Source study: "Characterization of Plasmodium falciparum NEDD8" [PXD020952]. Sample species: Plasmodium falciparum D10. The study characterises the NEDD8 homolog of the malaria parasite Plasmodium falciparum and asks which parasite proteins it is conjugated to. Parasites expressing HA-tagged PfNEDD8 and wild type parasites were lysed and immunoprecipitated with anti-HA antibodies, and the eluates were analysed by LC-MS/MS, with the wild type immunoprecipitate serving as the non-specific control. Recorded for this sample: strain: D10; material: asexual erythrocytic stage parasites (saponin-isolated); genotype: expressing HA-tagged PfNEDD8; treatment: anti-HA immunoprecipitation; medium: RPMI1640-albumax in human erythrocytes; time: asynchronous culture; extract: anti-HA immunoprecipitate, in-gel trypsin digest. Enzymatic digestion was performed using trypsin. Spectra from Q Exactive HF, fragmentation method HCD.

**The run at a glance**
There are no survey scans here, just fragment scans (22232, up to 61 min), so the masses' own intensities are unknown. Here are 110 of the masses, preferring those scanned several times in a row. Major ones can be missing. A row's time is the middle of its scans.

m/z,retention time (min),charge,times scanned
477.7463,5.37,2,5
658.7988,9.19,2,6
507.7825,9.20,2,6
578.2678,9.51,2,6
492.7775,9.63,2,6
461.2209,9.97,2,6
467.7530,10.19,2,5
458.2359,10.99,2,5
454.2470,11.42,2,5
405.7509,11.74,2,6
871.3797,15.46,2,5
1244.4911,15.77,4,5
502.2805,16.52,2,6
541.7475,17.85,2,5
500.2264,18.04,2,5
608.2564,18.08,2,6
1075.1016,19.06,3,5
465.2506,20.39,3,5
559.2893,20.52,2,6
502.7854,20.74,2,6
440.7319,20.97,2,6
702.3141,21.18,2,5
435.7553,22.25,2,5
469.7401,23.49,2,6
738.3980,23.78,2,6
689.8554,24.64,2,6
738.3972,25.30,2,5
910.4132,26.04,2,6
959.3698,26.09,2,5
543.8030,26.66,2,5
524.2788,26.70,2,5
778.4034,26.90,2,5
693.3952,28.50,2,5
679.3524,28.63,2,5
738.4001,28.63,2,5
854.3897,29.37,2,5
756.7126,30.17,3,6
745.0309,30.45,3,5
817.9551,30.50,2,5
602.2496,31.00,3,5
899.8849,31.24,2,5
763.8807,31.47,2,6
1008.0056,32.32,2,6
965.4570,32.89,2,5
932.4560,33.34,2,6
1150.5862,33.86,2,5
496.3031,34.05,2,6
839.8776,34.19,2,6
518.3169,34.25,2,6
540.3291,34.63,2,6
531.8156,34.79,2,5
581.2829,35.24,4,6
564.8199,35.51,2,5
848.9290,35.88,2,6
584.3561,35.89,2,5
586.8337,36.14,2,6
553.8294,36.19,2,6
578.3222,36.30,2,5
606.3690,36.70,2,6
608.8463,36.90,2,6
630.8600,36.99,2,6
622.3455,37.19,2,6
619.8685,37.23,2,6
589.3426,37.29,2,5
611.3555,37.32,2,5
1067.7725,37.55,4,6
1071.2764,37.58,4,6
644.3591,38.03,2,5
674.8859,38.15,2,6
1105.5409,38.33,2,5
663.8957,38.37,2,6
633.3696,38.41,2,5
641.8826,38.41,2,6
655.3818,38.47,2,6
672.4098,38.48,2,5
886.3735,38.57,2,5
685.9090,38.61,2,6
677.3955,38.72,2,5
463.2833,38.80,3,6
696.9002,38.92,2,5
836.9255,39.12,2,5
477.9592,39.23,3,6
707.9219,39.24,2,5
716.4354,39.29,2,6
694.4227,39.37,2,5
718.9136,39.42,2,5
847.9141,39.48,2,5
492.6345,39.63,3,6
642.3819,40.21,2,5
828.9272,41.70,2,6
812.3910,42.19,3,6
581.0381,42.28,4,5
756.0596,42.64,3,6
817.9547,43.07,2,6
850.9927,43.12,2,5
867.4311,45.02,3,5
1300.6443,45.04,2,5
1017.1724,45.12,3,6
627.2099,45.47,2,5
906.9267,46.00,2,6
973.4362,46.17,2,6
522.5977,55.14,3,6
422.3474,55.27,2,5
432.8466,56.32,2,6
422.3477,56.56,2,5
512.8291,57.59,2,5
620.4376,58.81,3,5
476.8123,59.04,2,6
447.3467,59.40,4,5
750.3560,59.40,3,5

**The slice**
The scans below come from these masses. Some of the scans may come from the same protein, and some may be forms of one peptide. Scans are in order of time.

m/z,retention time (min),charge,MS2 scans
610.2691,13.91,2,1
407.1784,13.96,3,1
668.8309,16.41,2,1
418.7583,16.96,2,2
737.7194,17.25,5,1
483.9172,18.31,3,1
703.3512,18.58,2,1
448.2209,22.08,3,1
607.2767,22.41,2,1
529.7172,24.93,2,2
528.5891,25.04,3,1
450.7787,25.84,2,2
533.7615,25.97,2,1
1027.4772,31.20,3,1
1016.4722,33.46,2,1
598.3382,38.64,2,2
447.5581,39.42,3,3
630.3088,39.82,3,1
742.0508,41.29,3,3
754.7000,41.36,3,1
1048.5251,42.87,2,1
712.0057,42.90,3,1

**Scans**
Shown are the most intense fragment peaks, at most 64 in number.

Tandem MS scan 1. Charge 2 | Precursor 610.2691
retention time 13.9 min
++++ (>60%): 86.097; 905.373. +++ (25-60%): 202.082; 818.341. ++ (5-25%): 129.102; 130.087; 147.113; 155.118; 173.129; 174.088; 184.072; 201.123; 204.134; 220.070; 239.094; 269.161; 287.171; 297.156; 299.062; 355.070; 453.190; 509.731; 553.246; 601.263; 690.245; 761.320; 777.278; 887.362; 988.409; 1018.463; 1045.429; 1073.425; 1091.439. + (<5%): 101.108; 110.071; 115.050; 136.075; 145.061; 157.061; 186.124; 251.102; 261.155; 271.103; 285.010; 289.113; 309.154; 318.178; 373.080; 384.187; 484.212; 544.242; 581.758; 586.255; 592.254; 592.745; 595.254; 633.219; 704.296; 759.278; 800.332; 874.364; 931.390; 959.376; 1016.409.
Sequence: (cam)-GSLHMDNM(ox)NK 0.45; (cam)-GSLHM(ox)DNMNK 0.35
The site of the modification is ambiguous.
From: Chorein N-terminal domain-containing protein (PF3D7_0522400, C0H4F8)
Ion assignments, taking the likeliest candidate:
86.097: L/I immonium
101.108: K immonium
110.071: H immonium
115.050: b1
129.102: y1-H2O
130.087: y1-NH3
147.113: y1
173.129: int(SL-CO)
174.088: a2
184.072: b2-H2O
201.123: int(SL)
202.082: b2
261.155: y2
287.171: a3
297.156: b3-H2O
453.190: y7^2+
509.731: y8^2+
544.242: y9-H2O^2+
553.246: y9^2+
601.263: p-H2O^2+
887.362: y7-H2O
905.373: y7
959.376: b8
1018.463: y8
1045.429: a9
1073.425: b9

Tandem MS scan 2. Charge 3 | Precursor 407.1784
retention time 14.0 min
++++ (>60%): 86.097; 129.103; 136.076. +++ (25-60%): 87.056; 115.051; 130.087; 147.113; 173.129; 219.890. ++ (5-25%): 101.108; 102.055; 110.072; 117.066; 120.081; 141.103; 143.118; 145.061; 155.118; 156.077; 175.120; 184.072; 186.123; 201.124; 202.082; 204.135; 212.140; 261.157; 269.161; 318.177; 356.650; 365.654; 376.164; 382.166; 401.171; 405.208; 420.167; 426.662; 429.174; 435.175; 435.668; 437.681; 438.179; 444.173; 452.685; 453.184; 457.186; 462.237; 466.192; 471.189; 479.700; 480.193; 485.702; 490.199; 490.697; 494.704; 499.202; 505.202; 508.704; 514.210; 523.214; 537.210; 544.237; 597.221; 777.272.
Sequence: (cam)-GSLHMDNM(ox)NK 0.50; (cam)-GSLHM(ox)DNMNK 0.25
The site of the modification is ambiguous.
From: Chorein N-terminal domain-containing protein (PF3D7_0522400, C0H4F8), if the peptide is right
Ion assignments, taking the likeliest candidate:
86.097: L/I immonium
87.056: a1
101.108: K immonium
110.072: H immonium
115.051: b1
129.103: y1-H2O
130.087: y1-NH3
147.113: y1
184.072: b2-H2O
202.082: b2
261.157: y2
401.171: p-H2O^3+
444.173: y7-H2O^2+
453.184: y7^2+
471.189: b8-H2O^2+
480.193: b8^2+
505.202: y4-NH3
537.210: b9^2+
544.237: y9-H2O^2+

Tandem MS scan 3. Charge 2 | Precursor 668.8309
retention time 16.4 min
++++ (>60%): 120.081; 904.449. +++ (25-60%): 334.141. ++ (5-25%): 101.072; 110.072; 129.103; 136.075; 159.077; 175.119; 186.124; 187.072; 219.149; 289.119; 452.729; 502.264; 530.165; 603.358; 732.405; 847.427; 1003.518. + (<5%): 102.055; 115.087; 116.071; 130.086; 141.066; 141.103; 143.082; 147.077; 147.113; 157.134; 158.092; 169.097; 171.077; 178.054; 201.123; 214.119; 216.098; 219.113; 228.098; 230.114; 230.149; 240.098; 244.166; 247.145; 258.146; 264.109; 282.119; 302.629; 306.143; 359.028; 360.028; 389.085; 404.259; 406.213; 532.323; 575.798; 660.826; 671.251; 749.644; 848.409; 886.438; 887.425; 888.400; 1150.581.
Sequence: DAFVGDEAQTKR 0.99
From: Actin-1 (ACT1, Q8I4X0)
Ion assignments:
101.072: Q immonium
102.055: E immonium
120.081: F immonium
158.092: y1-NH3
159.077: a2
175.119: y1
187.072: b2
219.113: int(AF)
219.149: int(FV-CO)
230.114: int(QT)
230.149: int(TK)
247.145: int(FV)
306.143: a3
334.141: b3
404.259: y3
452.729: y8^2+
502.264: y9^2+
532.323: y4
575.798: y10^2+
603.358: y5
732.405: y6
847.427: y7
886.438: y8-H2O
887.425: y8-NH3
904.449: y8
1003.518: y9
1150.581: y10

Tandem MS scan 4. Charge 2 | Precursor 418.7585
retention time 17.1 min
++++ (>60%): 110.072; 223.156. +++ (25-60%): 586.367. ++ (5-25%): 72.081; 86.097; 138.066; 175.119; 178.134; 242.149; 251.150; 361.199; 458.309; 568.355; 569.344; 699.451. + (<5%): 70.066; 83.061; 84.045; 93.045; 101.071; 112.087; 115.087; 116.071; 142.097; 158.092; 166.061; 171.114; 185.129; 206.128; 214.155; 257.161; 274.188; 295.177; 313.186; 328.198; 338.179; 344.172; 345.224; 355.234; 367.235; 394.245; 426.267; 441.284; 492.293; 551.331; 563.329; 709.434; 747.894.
Sequence: HIQLAVR 0.50; HLQLAVR 0.50
I/L variants: identical fragment masses.
From: Histone H2A (P40282)
Ion assignments, taking the likeliest candidate:
72.081: V immonium
84.045: Q-NH3 immonium
86.097: L/I immonium
101.071: Q immonium
110.072: H immonium
112.087: R-NH3 immonium
158.092: y1-NH3
171.114: int(AV)
175.119: y1
185.129: int(LA)
214.155: int(IQ-CO)
223.156: a2
242.149: int(IQ)
251.150: b2
257.161: y2-NH3
274.188: y2
313.186: int(QLA)
328.198: y3-NH3
345.224: y3
355.234: int(IQL)
361.199: b3-H2O
441.284: y4-NH3
458.309: y4
492.293: b4
563.329: b5
569.344: y5-NH3
586.367: y5
699.451: y6

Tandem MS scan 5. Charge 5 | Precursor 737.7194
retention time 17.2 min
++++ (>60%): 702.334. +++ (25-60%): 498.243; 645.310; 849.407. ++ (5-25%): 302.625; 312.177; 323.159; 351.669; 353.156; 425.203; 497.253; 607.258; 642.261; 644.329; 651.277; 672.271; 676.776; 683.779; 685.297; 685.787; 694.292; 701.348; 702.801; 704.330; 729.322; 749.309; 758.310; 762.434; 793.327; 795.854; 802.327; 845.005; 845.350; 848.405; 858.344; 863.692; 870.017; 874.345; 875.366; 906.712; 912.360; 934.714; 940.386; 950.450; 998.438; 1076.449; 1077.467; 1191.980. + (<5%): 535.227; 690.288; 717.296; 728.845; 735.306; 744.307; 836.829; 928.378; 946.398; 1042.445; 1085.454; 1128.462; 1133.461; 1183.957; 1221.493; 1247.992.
Sequence: SHQSSYGQHGSGSSQSSGYGQHGSSSGQTFGFGQ(deam)HR 0.85
Ion assignments:
312.177: y2
323.159: y5^2+
351.669: y6^2+
353.156: b3
425.203: y7^2+
498.243: y4
535.227: b10^2+
607.258: b12^2+
642.261: b13-NH3^2+
645.310: y5
672.271: b6-H2O
685.297: y6-NH3
690.288: b6
694.292: b14^2+
702.334: y6
749.309: b15-H2O^2+
758.310: b15^2+
793.327: b16-NH3^2+
795.854: y15^2+
836.829: b17-NH3^2+
845.350: b17^2+
849.407: y7
858.344: b8-NH3
875.366: b8
912.360: b28^3+
946.398: b19-H2O^2+
950.450: y8
998.438: y19^2+
1076.449: y21-H2O^2+
1085.454: y21^2+

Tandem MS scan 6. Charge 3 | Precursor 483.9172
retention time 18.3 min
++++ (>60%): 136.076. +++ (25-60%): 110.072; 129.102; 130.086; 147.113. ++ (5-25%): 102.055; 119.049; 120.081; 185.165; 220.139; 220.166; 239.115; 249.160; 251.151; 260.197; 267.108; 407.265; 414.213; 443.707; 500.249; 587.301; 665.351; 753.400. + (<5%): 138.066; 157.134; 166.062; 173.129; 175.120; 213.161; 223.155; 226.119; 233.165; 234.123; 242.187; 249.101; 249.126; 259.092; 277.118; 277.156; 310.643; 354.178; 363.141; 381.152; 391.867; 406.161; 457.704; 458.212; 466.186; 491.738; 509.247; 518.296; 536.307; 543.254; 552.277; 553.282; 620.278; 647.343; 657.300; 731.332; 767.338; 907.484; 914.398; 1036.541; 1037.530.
Sequence: YLHENKEEFLK 0.99
From: Phosphoethanolamine N-methyltransferase (PMT, Q8IDQ9)
Ion assignments:
102.055: E immonium
110.072: H immonium
120.081: F immonium
129.102: y1-H2O
130.086: y1-NH3
136.076: Y immonium
147.113: y1
223.155: int(LH-CO)
239.115: int(HE-CO)
242.187: y2-H2O
249.126: int(EF-CO)
249.160: a2
251.151: int(LH)
259.092: int(EE)
260.197: y2
267.108: int(HE)
277.118: int(EF)
277.156: b2
363.141: int(HEN-H2O)
381.152: int(HEN)
391.867: y9^3+
406.161: int(EEF)
407.265: y3
414.213: b3
509.247: int(HENK)
518.296: y4-H2O
536.307: y4
543.254: b4
587.301: y9^2+
647.343: y5-H2O
657.300: b5
665.351: y5
907.484: y7
1036.541: y8

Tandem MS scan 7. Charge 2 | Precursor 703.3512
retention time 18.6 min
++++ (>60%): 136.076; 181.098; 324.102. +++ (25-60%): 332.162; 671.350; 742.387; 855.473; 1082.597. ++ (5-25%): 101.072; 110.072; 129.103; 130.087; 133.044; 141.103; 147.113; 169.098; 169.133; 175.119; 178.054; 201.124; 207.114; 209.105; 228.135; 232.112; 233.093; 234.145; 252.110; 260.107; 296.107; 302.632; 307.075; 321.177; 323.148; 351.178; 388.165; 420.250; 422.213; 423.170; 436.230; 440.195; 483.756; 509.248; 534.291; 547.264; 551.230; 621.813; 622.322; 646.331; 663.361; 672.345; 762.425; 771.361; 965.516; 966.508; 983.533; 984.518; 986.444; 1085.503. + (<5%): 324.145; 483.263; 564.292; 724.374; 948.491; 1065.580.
Sequence: YC(cam)VQIAHNVSSK 0.99
From: 60S ribosomal protein L32 (PF3D7_0903900, Q8I3B0)
Ion assignments:
101.072: Q immonium
110.072: H immonium
129.103: y1-H2O
130.087: y1-NH3
133.044: C(cam) immonium
136.076: Y immonium
147.113: y1
209.105: int(AH)
228.135: int(VQ)
232.112: int(C(cam)V-CO)
234.145: y2
252.110: int(HN)
260.107: int(C(cam)V)
296.107: a2
321.177: y3
323.148: int(AHN)
324.102: b2
351.178: int(HNV)
388.165: int(C(cam)VQ)
420.250: y4
422.213: int(AHNV)
423.170: b3
436.230: int(IAHN)
483.263: y9-H2O^2+
483.756: y9-NH3^2+
534.291: y5
551.230: b4
621.813: y11^2+
671.350: y6
724.374: y7-H2O
742.387: y7
855.473: y8
965.516: y9-H2O
966.508: y9-NH3
983.533: y9
986.444: b8
1065.580: y10-NH3
1082.597: y10

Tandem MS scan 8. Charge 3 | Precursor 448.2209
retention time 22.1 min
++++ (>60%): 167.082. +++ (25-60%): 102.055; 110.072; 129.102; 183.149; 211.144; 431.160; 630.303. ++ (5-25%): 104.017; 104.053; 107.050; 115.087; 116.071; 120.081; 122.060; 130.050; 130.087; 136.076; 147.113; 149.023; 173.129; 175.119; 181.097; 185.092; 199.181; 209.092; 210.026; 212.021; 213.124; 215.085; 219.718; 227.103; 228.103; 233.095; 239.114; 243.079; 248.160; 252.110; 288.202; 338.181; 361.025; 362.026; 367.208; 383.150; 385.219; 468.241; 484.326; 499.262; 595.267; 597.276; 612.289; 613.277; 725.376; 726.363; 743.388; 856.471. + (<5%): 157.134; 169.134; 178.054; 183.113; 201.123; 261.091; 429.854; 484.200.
Sequence: EMEPLIMNHTK 0.99
From: 60S ribosomal protein L32 (PF3D7_0903900, Q8I3B0)
Ion assignments:
102.055: a1
104.053: M immonium
110.072: H immonium
116.071: y2-NH3^2+
129.102: y1-H2O
130.087: y1-NH3
147.113: y1
233.095: a2
243.079: b2-H2O
248.160: y2
261.091: b2
367.208: y3-H2O
383.150: int(MNH)
385.219: y3
484.200: int(MNHT)
499.262: y4
612.289: y5-H2O
613.277: y5-NH3
630.303: y5
725.376: y6-H2O
726.363: y6-NH3
743.388: y6
856.471: y7

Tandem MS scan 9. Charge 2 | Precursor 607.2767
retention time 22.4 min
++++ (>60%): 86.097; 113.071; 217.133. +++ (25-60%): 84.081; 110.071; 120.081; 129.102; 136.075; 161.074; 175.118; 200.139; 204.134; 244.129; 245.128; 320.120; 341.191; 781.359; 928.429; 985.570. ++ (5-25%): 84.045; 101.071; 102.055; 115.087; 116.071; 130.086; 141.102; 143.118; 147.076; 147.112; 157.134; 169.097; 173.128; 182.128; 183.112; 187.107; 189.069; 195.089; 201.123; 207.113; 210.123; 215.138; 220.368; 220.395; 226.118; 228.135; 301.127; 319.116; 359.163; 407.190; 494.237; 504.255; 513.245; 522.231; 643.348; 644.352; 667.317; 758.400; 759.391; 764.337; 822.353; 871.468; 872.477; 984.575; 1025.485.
Sequence: GMPFNYYHGK 0.99
From: 60S ribosomal protein L21 (PF3D7_1426000, Q8ILK3)
Ion assignments:
84.081: K-NH3 immonium
110.071: H immonium
120.081: F immonium
129.102: y1-H2O
130.086: y1-NH3
136.075: Y immonium
147.112: y1
161.074: a2
187.107: y2-NH3
189.069: b2
204.134: y2
341.191: y3
504.255: y4
513.245: y8^2+
522.231: int(PFNY)
667.317: y5
764.337: y6-NH3
781.359: y6
822.353: int(PFNYYH)
928.429: y7
1025.485: y8

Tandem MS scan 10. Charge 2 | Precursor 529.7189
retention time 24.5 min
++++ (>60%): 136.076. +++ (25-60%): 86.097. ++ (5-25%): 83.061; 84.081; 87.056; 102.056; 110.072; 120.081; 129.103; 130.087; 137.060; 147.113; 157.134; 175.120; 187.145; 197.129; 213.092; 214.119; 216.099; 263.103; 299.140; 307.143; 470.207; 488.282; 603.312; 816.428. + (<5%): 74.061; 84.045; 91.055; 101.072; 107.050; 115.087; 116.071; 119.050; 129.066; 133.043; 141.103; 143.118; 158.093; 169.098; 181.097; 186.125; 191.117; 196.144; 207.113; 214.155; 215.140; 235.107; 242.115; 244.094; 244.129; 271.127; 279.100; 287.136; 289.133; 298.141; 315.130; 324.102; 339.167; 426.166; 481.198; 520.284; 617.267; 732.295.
Sequence: YYDFYC(cam)K 0.99
From: CPSF (Cleavage and polyadenylation specific factor), subunit A, putative (PF3D7_0317700, O77380)
Ion assignments:
84.081: K-NH3 immonium
120.081: F immonium
129.103: y1-H2O
130.087: y1-NH3
133.043: C(cam) immonium
136.076: Y immonium
147.113: y1
289.133: y2-H2O
299.140: a2
307.143: y2
426.166: int(YDF)
470.207: y3
617.267: y4
732.295: y5

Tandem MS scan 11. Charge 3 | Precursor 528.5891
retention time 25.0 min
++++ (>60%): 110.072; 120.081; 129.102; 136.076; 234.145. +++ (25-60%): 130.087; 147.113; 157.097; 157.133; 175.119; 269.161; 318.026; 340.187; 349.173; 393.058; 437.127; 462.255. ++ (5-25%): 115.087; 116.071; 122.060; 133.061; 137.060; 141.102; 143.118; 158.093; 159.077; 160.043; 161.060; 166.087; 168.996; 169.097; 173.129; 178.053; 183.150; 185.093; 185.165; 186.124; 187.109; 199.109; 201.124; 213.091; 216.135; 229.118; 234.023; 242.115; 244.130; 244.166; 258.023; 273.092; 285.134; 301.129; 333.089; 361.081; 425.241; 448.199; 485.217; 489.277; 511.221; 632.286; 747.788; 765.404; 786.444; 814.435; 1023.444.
Sequence: SPYHFYNNVIDSK 0.99
From: CPSF (Cleavage and polyadenylation specific factor), subunit A, putative (PF3D7_0317700, O77380)
Ion assignments:
110.072: H immonium
120.081: F immonium
129.102: y1-H2O
130.087: y1-NH3
136.076: Y immonium
147.113: y1
157.097: a2
166.087: y3-H2O^2+
185.093: b2
216.135: y2-H2O
234.145: y2
349.173: y3
448.199: int(YHF)
462.255: y4
485.217: b4
632.286: b5
1023.444: b8

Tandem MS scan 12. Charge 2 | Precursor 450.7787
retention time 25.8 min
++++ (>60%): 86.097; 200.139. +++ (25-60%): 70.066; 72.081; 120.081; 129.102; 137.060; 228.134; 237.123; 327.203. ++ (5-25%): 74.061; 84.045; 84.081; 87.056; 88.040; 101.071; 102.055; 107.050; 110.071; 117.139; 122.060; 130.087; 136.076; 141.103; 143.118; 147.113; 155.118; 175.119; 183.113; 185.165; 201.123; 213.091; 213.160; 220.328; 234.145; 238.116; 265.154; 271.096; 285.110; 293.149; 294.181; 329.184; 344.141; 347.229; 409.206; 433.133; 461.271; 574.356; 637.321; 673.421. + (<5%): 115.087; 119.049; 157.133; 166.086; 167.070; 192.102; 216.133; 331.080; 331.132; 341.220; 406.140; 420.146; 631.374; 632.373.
Sequence: NLVINLSK 0.99
From: Heat shock protein 101 (PF3D7_1116800, Q8IIJ8)
Ion assignments:
72.081: V immonium
84.081: K-NH3 immonium
86.097: L/I immonium
87.056: a1
129.102: y1-H2O
130.087: y1-NH3
147.113: y1
183.113: int(LS-H2O)
185.165: int(LV-CO)
200.139: a2
201.123: int(LS)
213.160: int(LV)
216.133: y2-H2O
228.134: b2
234.145: y2
327.203: b3
341.220: int(INL)
347.229: y3
461.271: y4
574.356: y5
673.421: y6

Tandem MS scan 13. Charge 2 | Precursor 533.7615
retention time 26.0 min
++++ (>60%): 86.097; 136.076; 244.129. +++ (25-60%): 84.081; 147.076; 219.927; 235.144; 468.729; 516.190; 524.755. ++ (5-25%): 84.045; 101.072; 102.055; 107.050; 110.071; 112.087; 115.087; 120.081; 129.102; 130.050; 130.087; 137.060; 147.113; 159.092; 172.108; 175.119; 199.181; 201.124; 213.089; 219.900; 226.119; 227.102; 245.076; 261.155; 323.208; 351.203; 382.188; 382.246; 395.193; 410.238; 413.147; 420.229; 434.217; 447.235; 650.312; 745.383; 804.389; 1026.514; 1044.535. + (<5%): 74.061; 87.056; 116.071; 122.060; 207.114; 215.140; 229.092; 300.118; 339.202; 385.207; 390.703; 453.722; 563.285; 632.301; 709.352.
Sequence: YVEDIWNK 0.90
From: CPSF (Cleavage and polyadenylation specific factor), subunit A, putative (PF3D7_0317700, O77380)
Ion assignments:
84.045: E-H2O immonium
84.081: K-NH3 immonium
86.097: L/I immonium
87.056: N immonium
102.055: E immonium
129.102: y1-H2O
130.087: y1-NH3
136.076: Y immonium
147.113: y1
159.092: W immonium
235.144: a2
244.129: y2-NH3
245.076: int(ED)
261.155: y2
447.235: y3
524.755: p-H2O^2+
804.389: y6

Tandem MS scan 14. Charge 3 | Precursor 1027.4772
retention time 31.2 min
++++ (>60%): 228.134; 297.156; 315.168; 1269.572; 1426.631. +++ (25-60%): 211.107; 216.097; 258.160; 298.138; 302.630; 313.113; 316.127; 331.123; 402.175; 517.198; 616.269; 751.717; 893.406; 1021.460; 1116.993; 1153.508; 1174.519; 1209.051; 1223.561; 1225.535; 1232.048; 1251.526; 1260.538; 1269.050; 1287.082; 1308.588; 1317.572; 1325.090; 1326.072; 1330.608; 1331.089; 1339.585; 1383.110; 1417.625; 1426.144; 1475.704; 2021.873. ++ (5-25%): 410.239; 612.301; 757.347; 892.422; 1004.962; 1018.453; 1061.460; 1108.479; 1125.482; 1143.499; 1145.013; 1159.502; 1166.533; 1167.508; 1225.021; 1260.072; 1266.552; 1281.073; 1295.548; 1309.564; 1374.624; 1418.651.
Sequence: ASYGWVHGTDTSTGNSEGVSC(cam)SRKGPTPGK 0.30
Ion assignments:
1021.460: p-H2O^3+
1209.051: y24^2+
1331.089: b26-H2O^2+

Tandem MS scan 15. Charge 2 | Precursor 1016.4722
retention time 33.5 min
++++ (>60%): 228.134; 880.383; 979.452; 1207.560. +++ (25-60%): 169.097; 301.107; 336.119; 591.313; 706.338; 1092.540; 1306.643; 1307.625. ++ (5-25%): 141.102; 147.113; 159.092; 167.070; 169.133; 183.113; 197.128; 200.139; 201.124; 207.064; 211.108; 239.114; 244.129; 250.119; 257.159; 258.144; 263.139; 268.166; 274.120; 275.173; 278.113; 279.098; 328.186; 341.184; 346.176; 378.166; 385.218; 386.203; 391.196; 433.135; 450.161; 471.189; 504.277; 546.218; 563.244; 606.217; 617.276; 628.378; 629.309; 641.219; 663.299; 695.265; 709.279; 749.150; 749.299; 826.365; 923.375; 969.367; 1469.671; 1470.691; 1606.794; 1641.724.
Sequence: LNYGDYVDIVC(pam)DSTQQK 0.90
From: 60S ribosomal protein L21 (PF3D7_1426000, Q8ILK3)
Ion assignments:
147.113: y1
200.139: a2
211.108: b2-NH3
228.134: b2
250.119: int(NY-CO)
257.159: y2-H2O
258.144: y2-NH3
263.139: int(YV)
274.120: int(VC(pam))
275.173: y2
278.113: int(NY)
279.098: int(DY)
328.186: int(VDI)
336.119: int(YGD)
378.166: int(DYV)
385.218: y3-H2O
386.203: y3-NH3
391.196: b3
450.161: int(NYGD)
504.277: y4
546.218: b5-NH3
563.244: b5
591.313: y5
706.338: y6
709.279: b6-NH3
880.383: y7
923.375: b8-NH3
979.452: y8
1092.540: y9
1207.560: y10
1306.643: y11
1469.671: y12
1641.724: y14

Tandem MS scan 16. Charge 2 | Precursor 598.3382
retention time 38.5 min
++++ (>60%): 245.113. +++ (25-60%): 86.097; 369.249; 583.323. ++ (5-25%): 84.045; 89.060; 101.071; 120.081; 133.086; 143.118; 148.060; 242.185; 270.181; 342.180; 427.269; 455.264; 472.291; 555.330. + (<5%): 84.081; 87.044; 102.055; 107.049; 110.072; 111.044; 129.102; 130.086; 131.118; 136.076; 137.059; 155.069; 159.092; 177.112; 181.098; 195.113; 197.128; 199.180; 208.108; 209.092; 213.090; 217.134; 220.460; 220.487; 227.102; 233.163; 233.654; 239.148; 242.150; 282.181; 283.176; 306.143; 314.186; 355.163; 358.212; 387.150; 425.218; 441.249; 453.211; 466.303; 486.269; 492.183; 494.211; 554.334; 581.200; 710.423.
Sequence: no reliable match

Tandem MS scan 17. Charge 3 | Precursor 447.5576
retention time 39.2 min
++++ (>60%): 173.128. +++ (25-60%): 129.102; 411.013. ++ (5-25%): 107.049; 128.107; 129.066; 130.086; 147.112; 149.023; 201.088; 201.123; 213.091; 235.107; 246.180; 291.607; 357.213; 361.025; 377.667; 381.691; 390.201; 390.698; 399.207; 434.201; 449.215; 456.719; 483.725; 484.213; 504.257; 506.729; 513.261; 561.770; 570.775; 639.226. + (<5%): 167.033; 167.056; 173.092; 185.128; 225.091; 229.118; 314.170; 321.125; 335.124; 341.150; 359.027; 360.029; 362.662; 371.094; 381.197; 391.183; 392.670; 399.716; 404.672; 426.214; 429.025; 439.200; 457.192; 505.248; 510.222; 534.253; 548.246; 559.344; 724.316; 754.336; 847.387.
Sequence: SLDLDSIIAEVK + a calcium ion in place of two protons (+37.947 Da) (site open) 0.90
Ion assignments:
129.102: y1-H2O
130.086: y1-NH3
147.112: y1
173.128: a2
201.123: b2
246.180: y2
314.170: int(IAE)
357.213: y3-H2O
456.719: y8^2+
504.257: y9-H2O^2+
513.261: y9^2+
559.344: y5
561.770: y10-H2O^2+
570.775: y10^2+

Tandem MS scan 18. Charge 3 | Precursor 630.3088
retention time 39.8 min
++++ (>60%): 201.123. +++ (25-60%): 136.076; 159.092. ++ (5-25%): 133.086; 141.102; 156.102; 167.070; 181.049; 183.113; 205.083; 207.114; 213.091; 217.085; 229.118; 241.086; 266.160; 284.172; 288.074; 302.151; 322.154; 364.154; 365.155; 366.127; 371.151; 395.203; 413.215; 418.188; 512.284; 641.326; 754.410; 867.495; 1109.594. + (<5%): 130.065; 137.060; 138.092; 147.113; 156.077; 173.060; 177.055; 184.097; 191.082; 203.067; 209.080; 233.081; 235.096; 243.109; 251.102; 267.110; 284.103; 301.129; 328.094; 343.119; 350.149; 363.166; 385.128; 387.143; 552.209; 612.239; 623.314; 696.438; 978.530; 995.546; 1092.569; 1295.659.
Sequence: DLSDYWNQLLEVEHK 0.99
From: Phosphoethanolamine N-methyltransferase (PMT, Q8IDQ9)
Ion assignments:
136.076: Y immonium
147.113: y1
159.092: W immonium
201.123: a2
203.067: int(SD)
207.114: y3^2+
229.118: b2
243.109: int(NQ)
266.160: y2-H2O
267.110: int(EH)
284.172: y2
301.129: int(WN)
322.154: int(YW-CO)
350.149: int(YW)
366.127: int(SDY)
395.203: y3-H2O
413.215: y3
512.284: y4
552.209: int(SDYW)
623.314: y5-H2O
641.326: y5
754.410: y6
867.495: y7
978.530: y8-NH3
995.546: y8
1092.569: y9-NH3
1109.594: y9

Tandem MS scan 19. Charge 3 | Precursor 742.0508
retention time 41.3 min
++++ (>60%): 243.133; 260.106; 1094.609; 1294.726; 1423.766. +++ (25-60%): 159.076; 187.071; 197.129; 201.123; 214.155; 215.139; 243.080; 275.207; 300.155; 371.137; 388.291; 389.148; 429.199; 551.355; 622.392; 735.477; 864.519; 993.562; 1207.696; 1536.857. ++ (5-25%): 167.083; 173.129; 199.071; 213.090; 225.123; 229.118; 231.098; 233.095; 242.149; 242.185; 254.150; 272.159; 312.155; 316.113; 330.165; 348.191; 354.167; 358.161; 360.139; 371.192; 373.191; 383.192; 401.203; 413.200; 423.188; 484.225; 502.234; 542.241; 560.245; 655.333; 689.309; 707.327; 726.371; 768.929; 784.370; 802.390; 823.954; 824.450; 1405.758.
Sequence: ADLEMQIESLTEELAYLKK 0.99
Ion assignments:
159.076: a2
173.129: int(SL-CO)
187.071: b2
197.129: int(LT-H2O)
201.123: int(SL)
214.155: int(QI-CO)
215.139: int(LT)
225.123: int(LE-H2O)
229.118: int(DL)
231.098: int(TE)
242.149: int(QI)
242.185: int(LK)
243.133: int(LE)
260.106: int(MQ)
272.159: a3
275.207: y2
300.155: b3
312.155: int(IES-H2O)
330.165: int(IES)
348.191: int(LAY)
358.161: int(DLE)
360.139: int(TEE)
371.137: int(EMQ-H2O)
371.192: int(QIE)
373.191: int(MQI)
388.291: y3
389.148: int(EMQ)
401.203: a4
429.199: b4
502.234: int(LEMQ)
551.355: y4
622.392: y5
735.477: y6
768.929: y13^2+
823.954: y14-H2O^2+
824.450: y14-NH3^2+
864.519: y7
993.562: y8
1094.609: y9
1207.696: y10
1294.726: y11
1405.758: y12-H2O
1423.766: y12
1536.857: y13

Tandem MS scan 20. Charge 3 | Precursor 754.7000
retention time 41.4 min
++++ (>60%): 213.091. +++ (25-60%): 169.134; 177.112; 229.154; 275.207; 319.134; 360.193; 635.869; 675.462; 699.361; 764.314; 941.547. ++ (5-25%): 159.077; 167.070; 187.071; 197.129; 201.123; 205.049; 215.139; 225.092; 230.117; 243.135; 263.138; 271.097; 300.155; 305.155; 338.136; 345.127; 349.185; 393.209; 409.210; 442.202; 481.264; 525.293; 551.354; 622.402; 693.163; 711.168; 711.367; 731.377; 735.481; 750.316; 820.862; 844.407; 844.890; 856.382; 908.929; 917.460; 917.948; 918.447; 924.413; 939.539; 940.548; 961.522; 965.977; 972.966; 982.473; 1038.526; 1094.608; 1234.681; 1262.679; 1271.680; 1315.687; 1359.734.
Sequence: ADLEMQIESLTEELAYLKK with a calcium ion in place of two protons (+37.947 Da) (unlocalised) 0.40
Ion assignments:
159.077: a2
187.071: b2
275.207: y2
300.155: b3
551.354: y4
735.481: y6
908.929: y15-NH3^2+
917.460: y15^2+
972.966: y16-H2O^2+
1038.526: y17^2+
1094.608: y9

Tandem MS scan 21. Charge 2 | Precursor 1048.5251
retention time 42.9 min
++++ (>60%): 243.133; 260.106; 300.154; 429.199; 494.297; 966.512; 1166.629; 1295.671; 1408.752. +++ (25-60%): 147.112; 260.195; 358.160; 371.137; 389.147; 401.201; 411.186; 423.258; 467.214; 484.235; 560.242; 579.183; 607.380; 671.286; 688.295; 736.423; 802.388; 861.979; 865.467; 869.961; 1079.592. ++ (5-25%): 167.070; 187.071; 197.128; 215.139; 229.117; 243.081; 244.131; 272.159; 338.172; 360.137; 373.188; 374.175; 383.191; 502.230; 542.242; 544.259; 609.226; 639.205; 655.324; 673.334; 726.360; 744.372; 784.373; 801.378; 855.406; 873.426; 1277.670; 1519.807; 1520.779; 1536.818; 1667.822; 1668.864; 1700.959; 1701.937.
Relative to scan 19, this peptide measures about 128.09 Da lighter. Recurring here: that scan's b2, b3 and b4. Shifted by that mass: that scan's y2 to 147.112 (y1 here), y3 to 260.195 (y2 here), y4 to 423.258 (y3 here), y5 to 494.297 (y4 here), y6 to 607.380 (y5 here).
Sequence: ADLEMQIESLTEELAYLK 0.99
Ion assignments:
147.112: y1
187.071: b2
197.128: int(LT-H2O)
215.139: int(LT)
229.117: int(DL)
243.133: int(LE)
260.106: int(MQ)
260.195: y2
272.159: a3
300.154: b3
358.160: int(DLE)
360.137: int(TEE)
371.137: int(EMQ-H2O)
373.188: int(MQI)
374.175: int(LEM)
389.147: int(EMQ)
401.201: a4
411.186: b4-H2O
423.258: y3
429.199: b4
494.297: y4
502.230: int(LEMQ)
560.242: b5
607.380: y5
688.295: b6
736.423: y6
801.378: b7
865.467: y7
966.512: y8
1079.592: y9
1166.629: y10
1277.670: y11-H2O
1295.671: y11
1408.752: y12
1536.818: y13

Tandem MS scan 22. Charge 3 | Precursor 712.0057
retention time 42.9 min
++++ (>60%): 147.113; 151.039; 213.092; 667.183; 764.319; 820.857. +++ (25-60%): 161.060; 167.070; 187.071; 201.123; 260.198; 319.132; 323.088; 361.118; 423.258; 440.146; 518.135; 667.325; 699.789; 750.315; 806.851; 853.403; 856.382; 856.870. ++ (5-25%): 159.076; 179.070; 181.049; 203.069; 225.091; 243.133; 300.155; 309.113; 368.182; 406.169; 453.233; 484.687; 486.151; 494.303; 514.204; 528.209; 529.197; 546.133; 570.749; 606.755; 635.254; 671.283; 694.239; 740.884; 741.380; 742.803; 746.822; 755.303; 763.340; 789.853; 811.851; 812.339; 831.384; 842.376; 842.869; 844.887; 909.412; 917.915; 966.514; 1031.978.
Compared with scan 21, the neutral mass is about 37.96 Da heavier. Shared peaks include scan 21's b2, b3, y1, y2, y3, y4 and y8.
Sequence: ADLEMQIESLTEELAYLK, carrying a potassium ion in place of a proton (+37.956 Da) at an undetermined site 0.90
Ion assignments:
147.113: y1
159.076: a2
187.071: b2
260.198: y2
300.155: b3
423.258: y3
494.303: y4
667.325: y11^2+
671.283: b6-NH3
844.887: y14-NH3^2+
853.403: y14^2+
909.412: y15-NH3^2+
917.915: y15^2+
966.514: y8
1031.978: y17^2+

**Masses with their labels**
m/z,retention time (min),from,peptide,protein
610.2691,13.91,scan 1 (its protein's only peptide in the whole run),(cam)-GSLHMDNM(ox)NK (site uncertain),Chorein N-terminal domain-containing protein (C0H4F8) (rests on one peptide)
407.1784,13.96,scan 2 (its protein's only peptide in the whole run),(cam)-GSLHMDNM(ox)NK (uncertain),"Chorein N-terminal domain-containing protein (C0H4F8), if the peptide is right (rests on one peptide)"
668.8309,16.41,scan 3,DAFVGDEAQTKR,ACT1
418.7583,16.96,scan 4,HIQLAVR (I or L uncertain),Histone H2A (P40282)
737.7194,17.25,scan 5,SHQSSYGQHGSGSSQSSGYGQHGSSSGQTFGFGQ(deam)HR,-
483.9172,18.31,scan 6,YLHENKEEFLK,PMT
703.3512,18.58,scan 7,YC(cam)VQIAHNVSSK,60S ribosomal protein L32 (Q8I3B0)
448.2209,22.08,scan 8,EMEPLIMNHTK,60S ribosomal protein L32 (Q8I3B0)
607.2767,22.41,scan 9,GMPFNYYHGK,60S ribosomal protein L21 (Q8ILK3)
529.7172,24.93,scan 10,YYDFYC(cam)K,"CPSF (Cleavage and polyadenylation specific factor), subunit A, putative (O77380)"
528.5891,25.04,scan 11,SPYHFYNNVIDSK,"CPSF (Cleavage and polyadenylation specific factor), subunit A, putative (O77380)"
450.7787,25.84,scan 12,NLVINLSK,Heat shock protein 101 (Q8IIJ8)
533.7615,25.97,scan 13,YVEDIWNK,"CPSF (Cleavage and polyadenylation specific factor), subunit A, putative (O77380)"
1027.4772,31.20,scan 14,ASYGWVHGTDTSTGNSEGVSC(cam)SRKGPTPGK (only a guess),-
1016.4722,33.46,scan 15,LNYGDYVDIVC(pam)DSTQQK,60S ribosomal protein L21 (Q8ILK3)
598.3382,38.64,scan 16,unknown,-
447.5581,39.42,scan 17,SLDLDSIIAEVK with a calcium ion in place of two protons (+37.947 Da) (unlocalised),-
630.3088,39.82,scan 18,DLSDYWNQLLEVEHK,PMT
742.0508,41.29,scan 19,ADLEMQIESLTEELAYLKK,-
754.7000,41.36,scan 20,"ADLEMQIESLTEELAYLKK plus a calcium ion in place of two protons (+37.947 Da), site not determined (only a guess)",-
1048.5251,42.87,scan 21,ADLEMQIESLTEELAYLK,-
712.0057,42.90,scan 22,ADLEMQIESLTEELAYLK with a potassium ion in place of a proton (+37.956 Da); the site is not settled,-

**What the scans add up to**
- Scans 6 and 18: 2 peptides of Phosphoethanolamine N-methyltransferase (PMT, Q8IDQ9). These scans cover residues 205-230 of its 266 residues.
- Scans 7 and 8: 2 peptides of 60S ribosomal protein L32 (PF3D7_0903900, Q8I3B0). These scans cover residues 81-103 of its 131 residues.
- Scans 9 and 15: 2 peptides of 60S ribosomal protein L21 (PF3D7_1426000, Q8ILK3). These scans cover residues 35-61 of its 161 residues.
- Scans 10, 11 and 13: 3 peptides of CPSF (Cleavage and polyadenylation specific factor), subunit A, putative (PF3D7_0317700, O77380). These scans cover residues 2-14, 733-739 and 830-837 of its 2870 residues.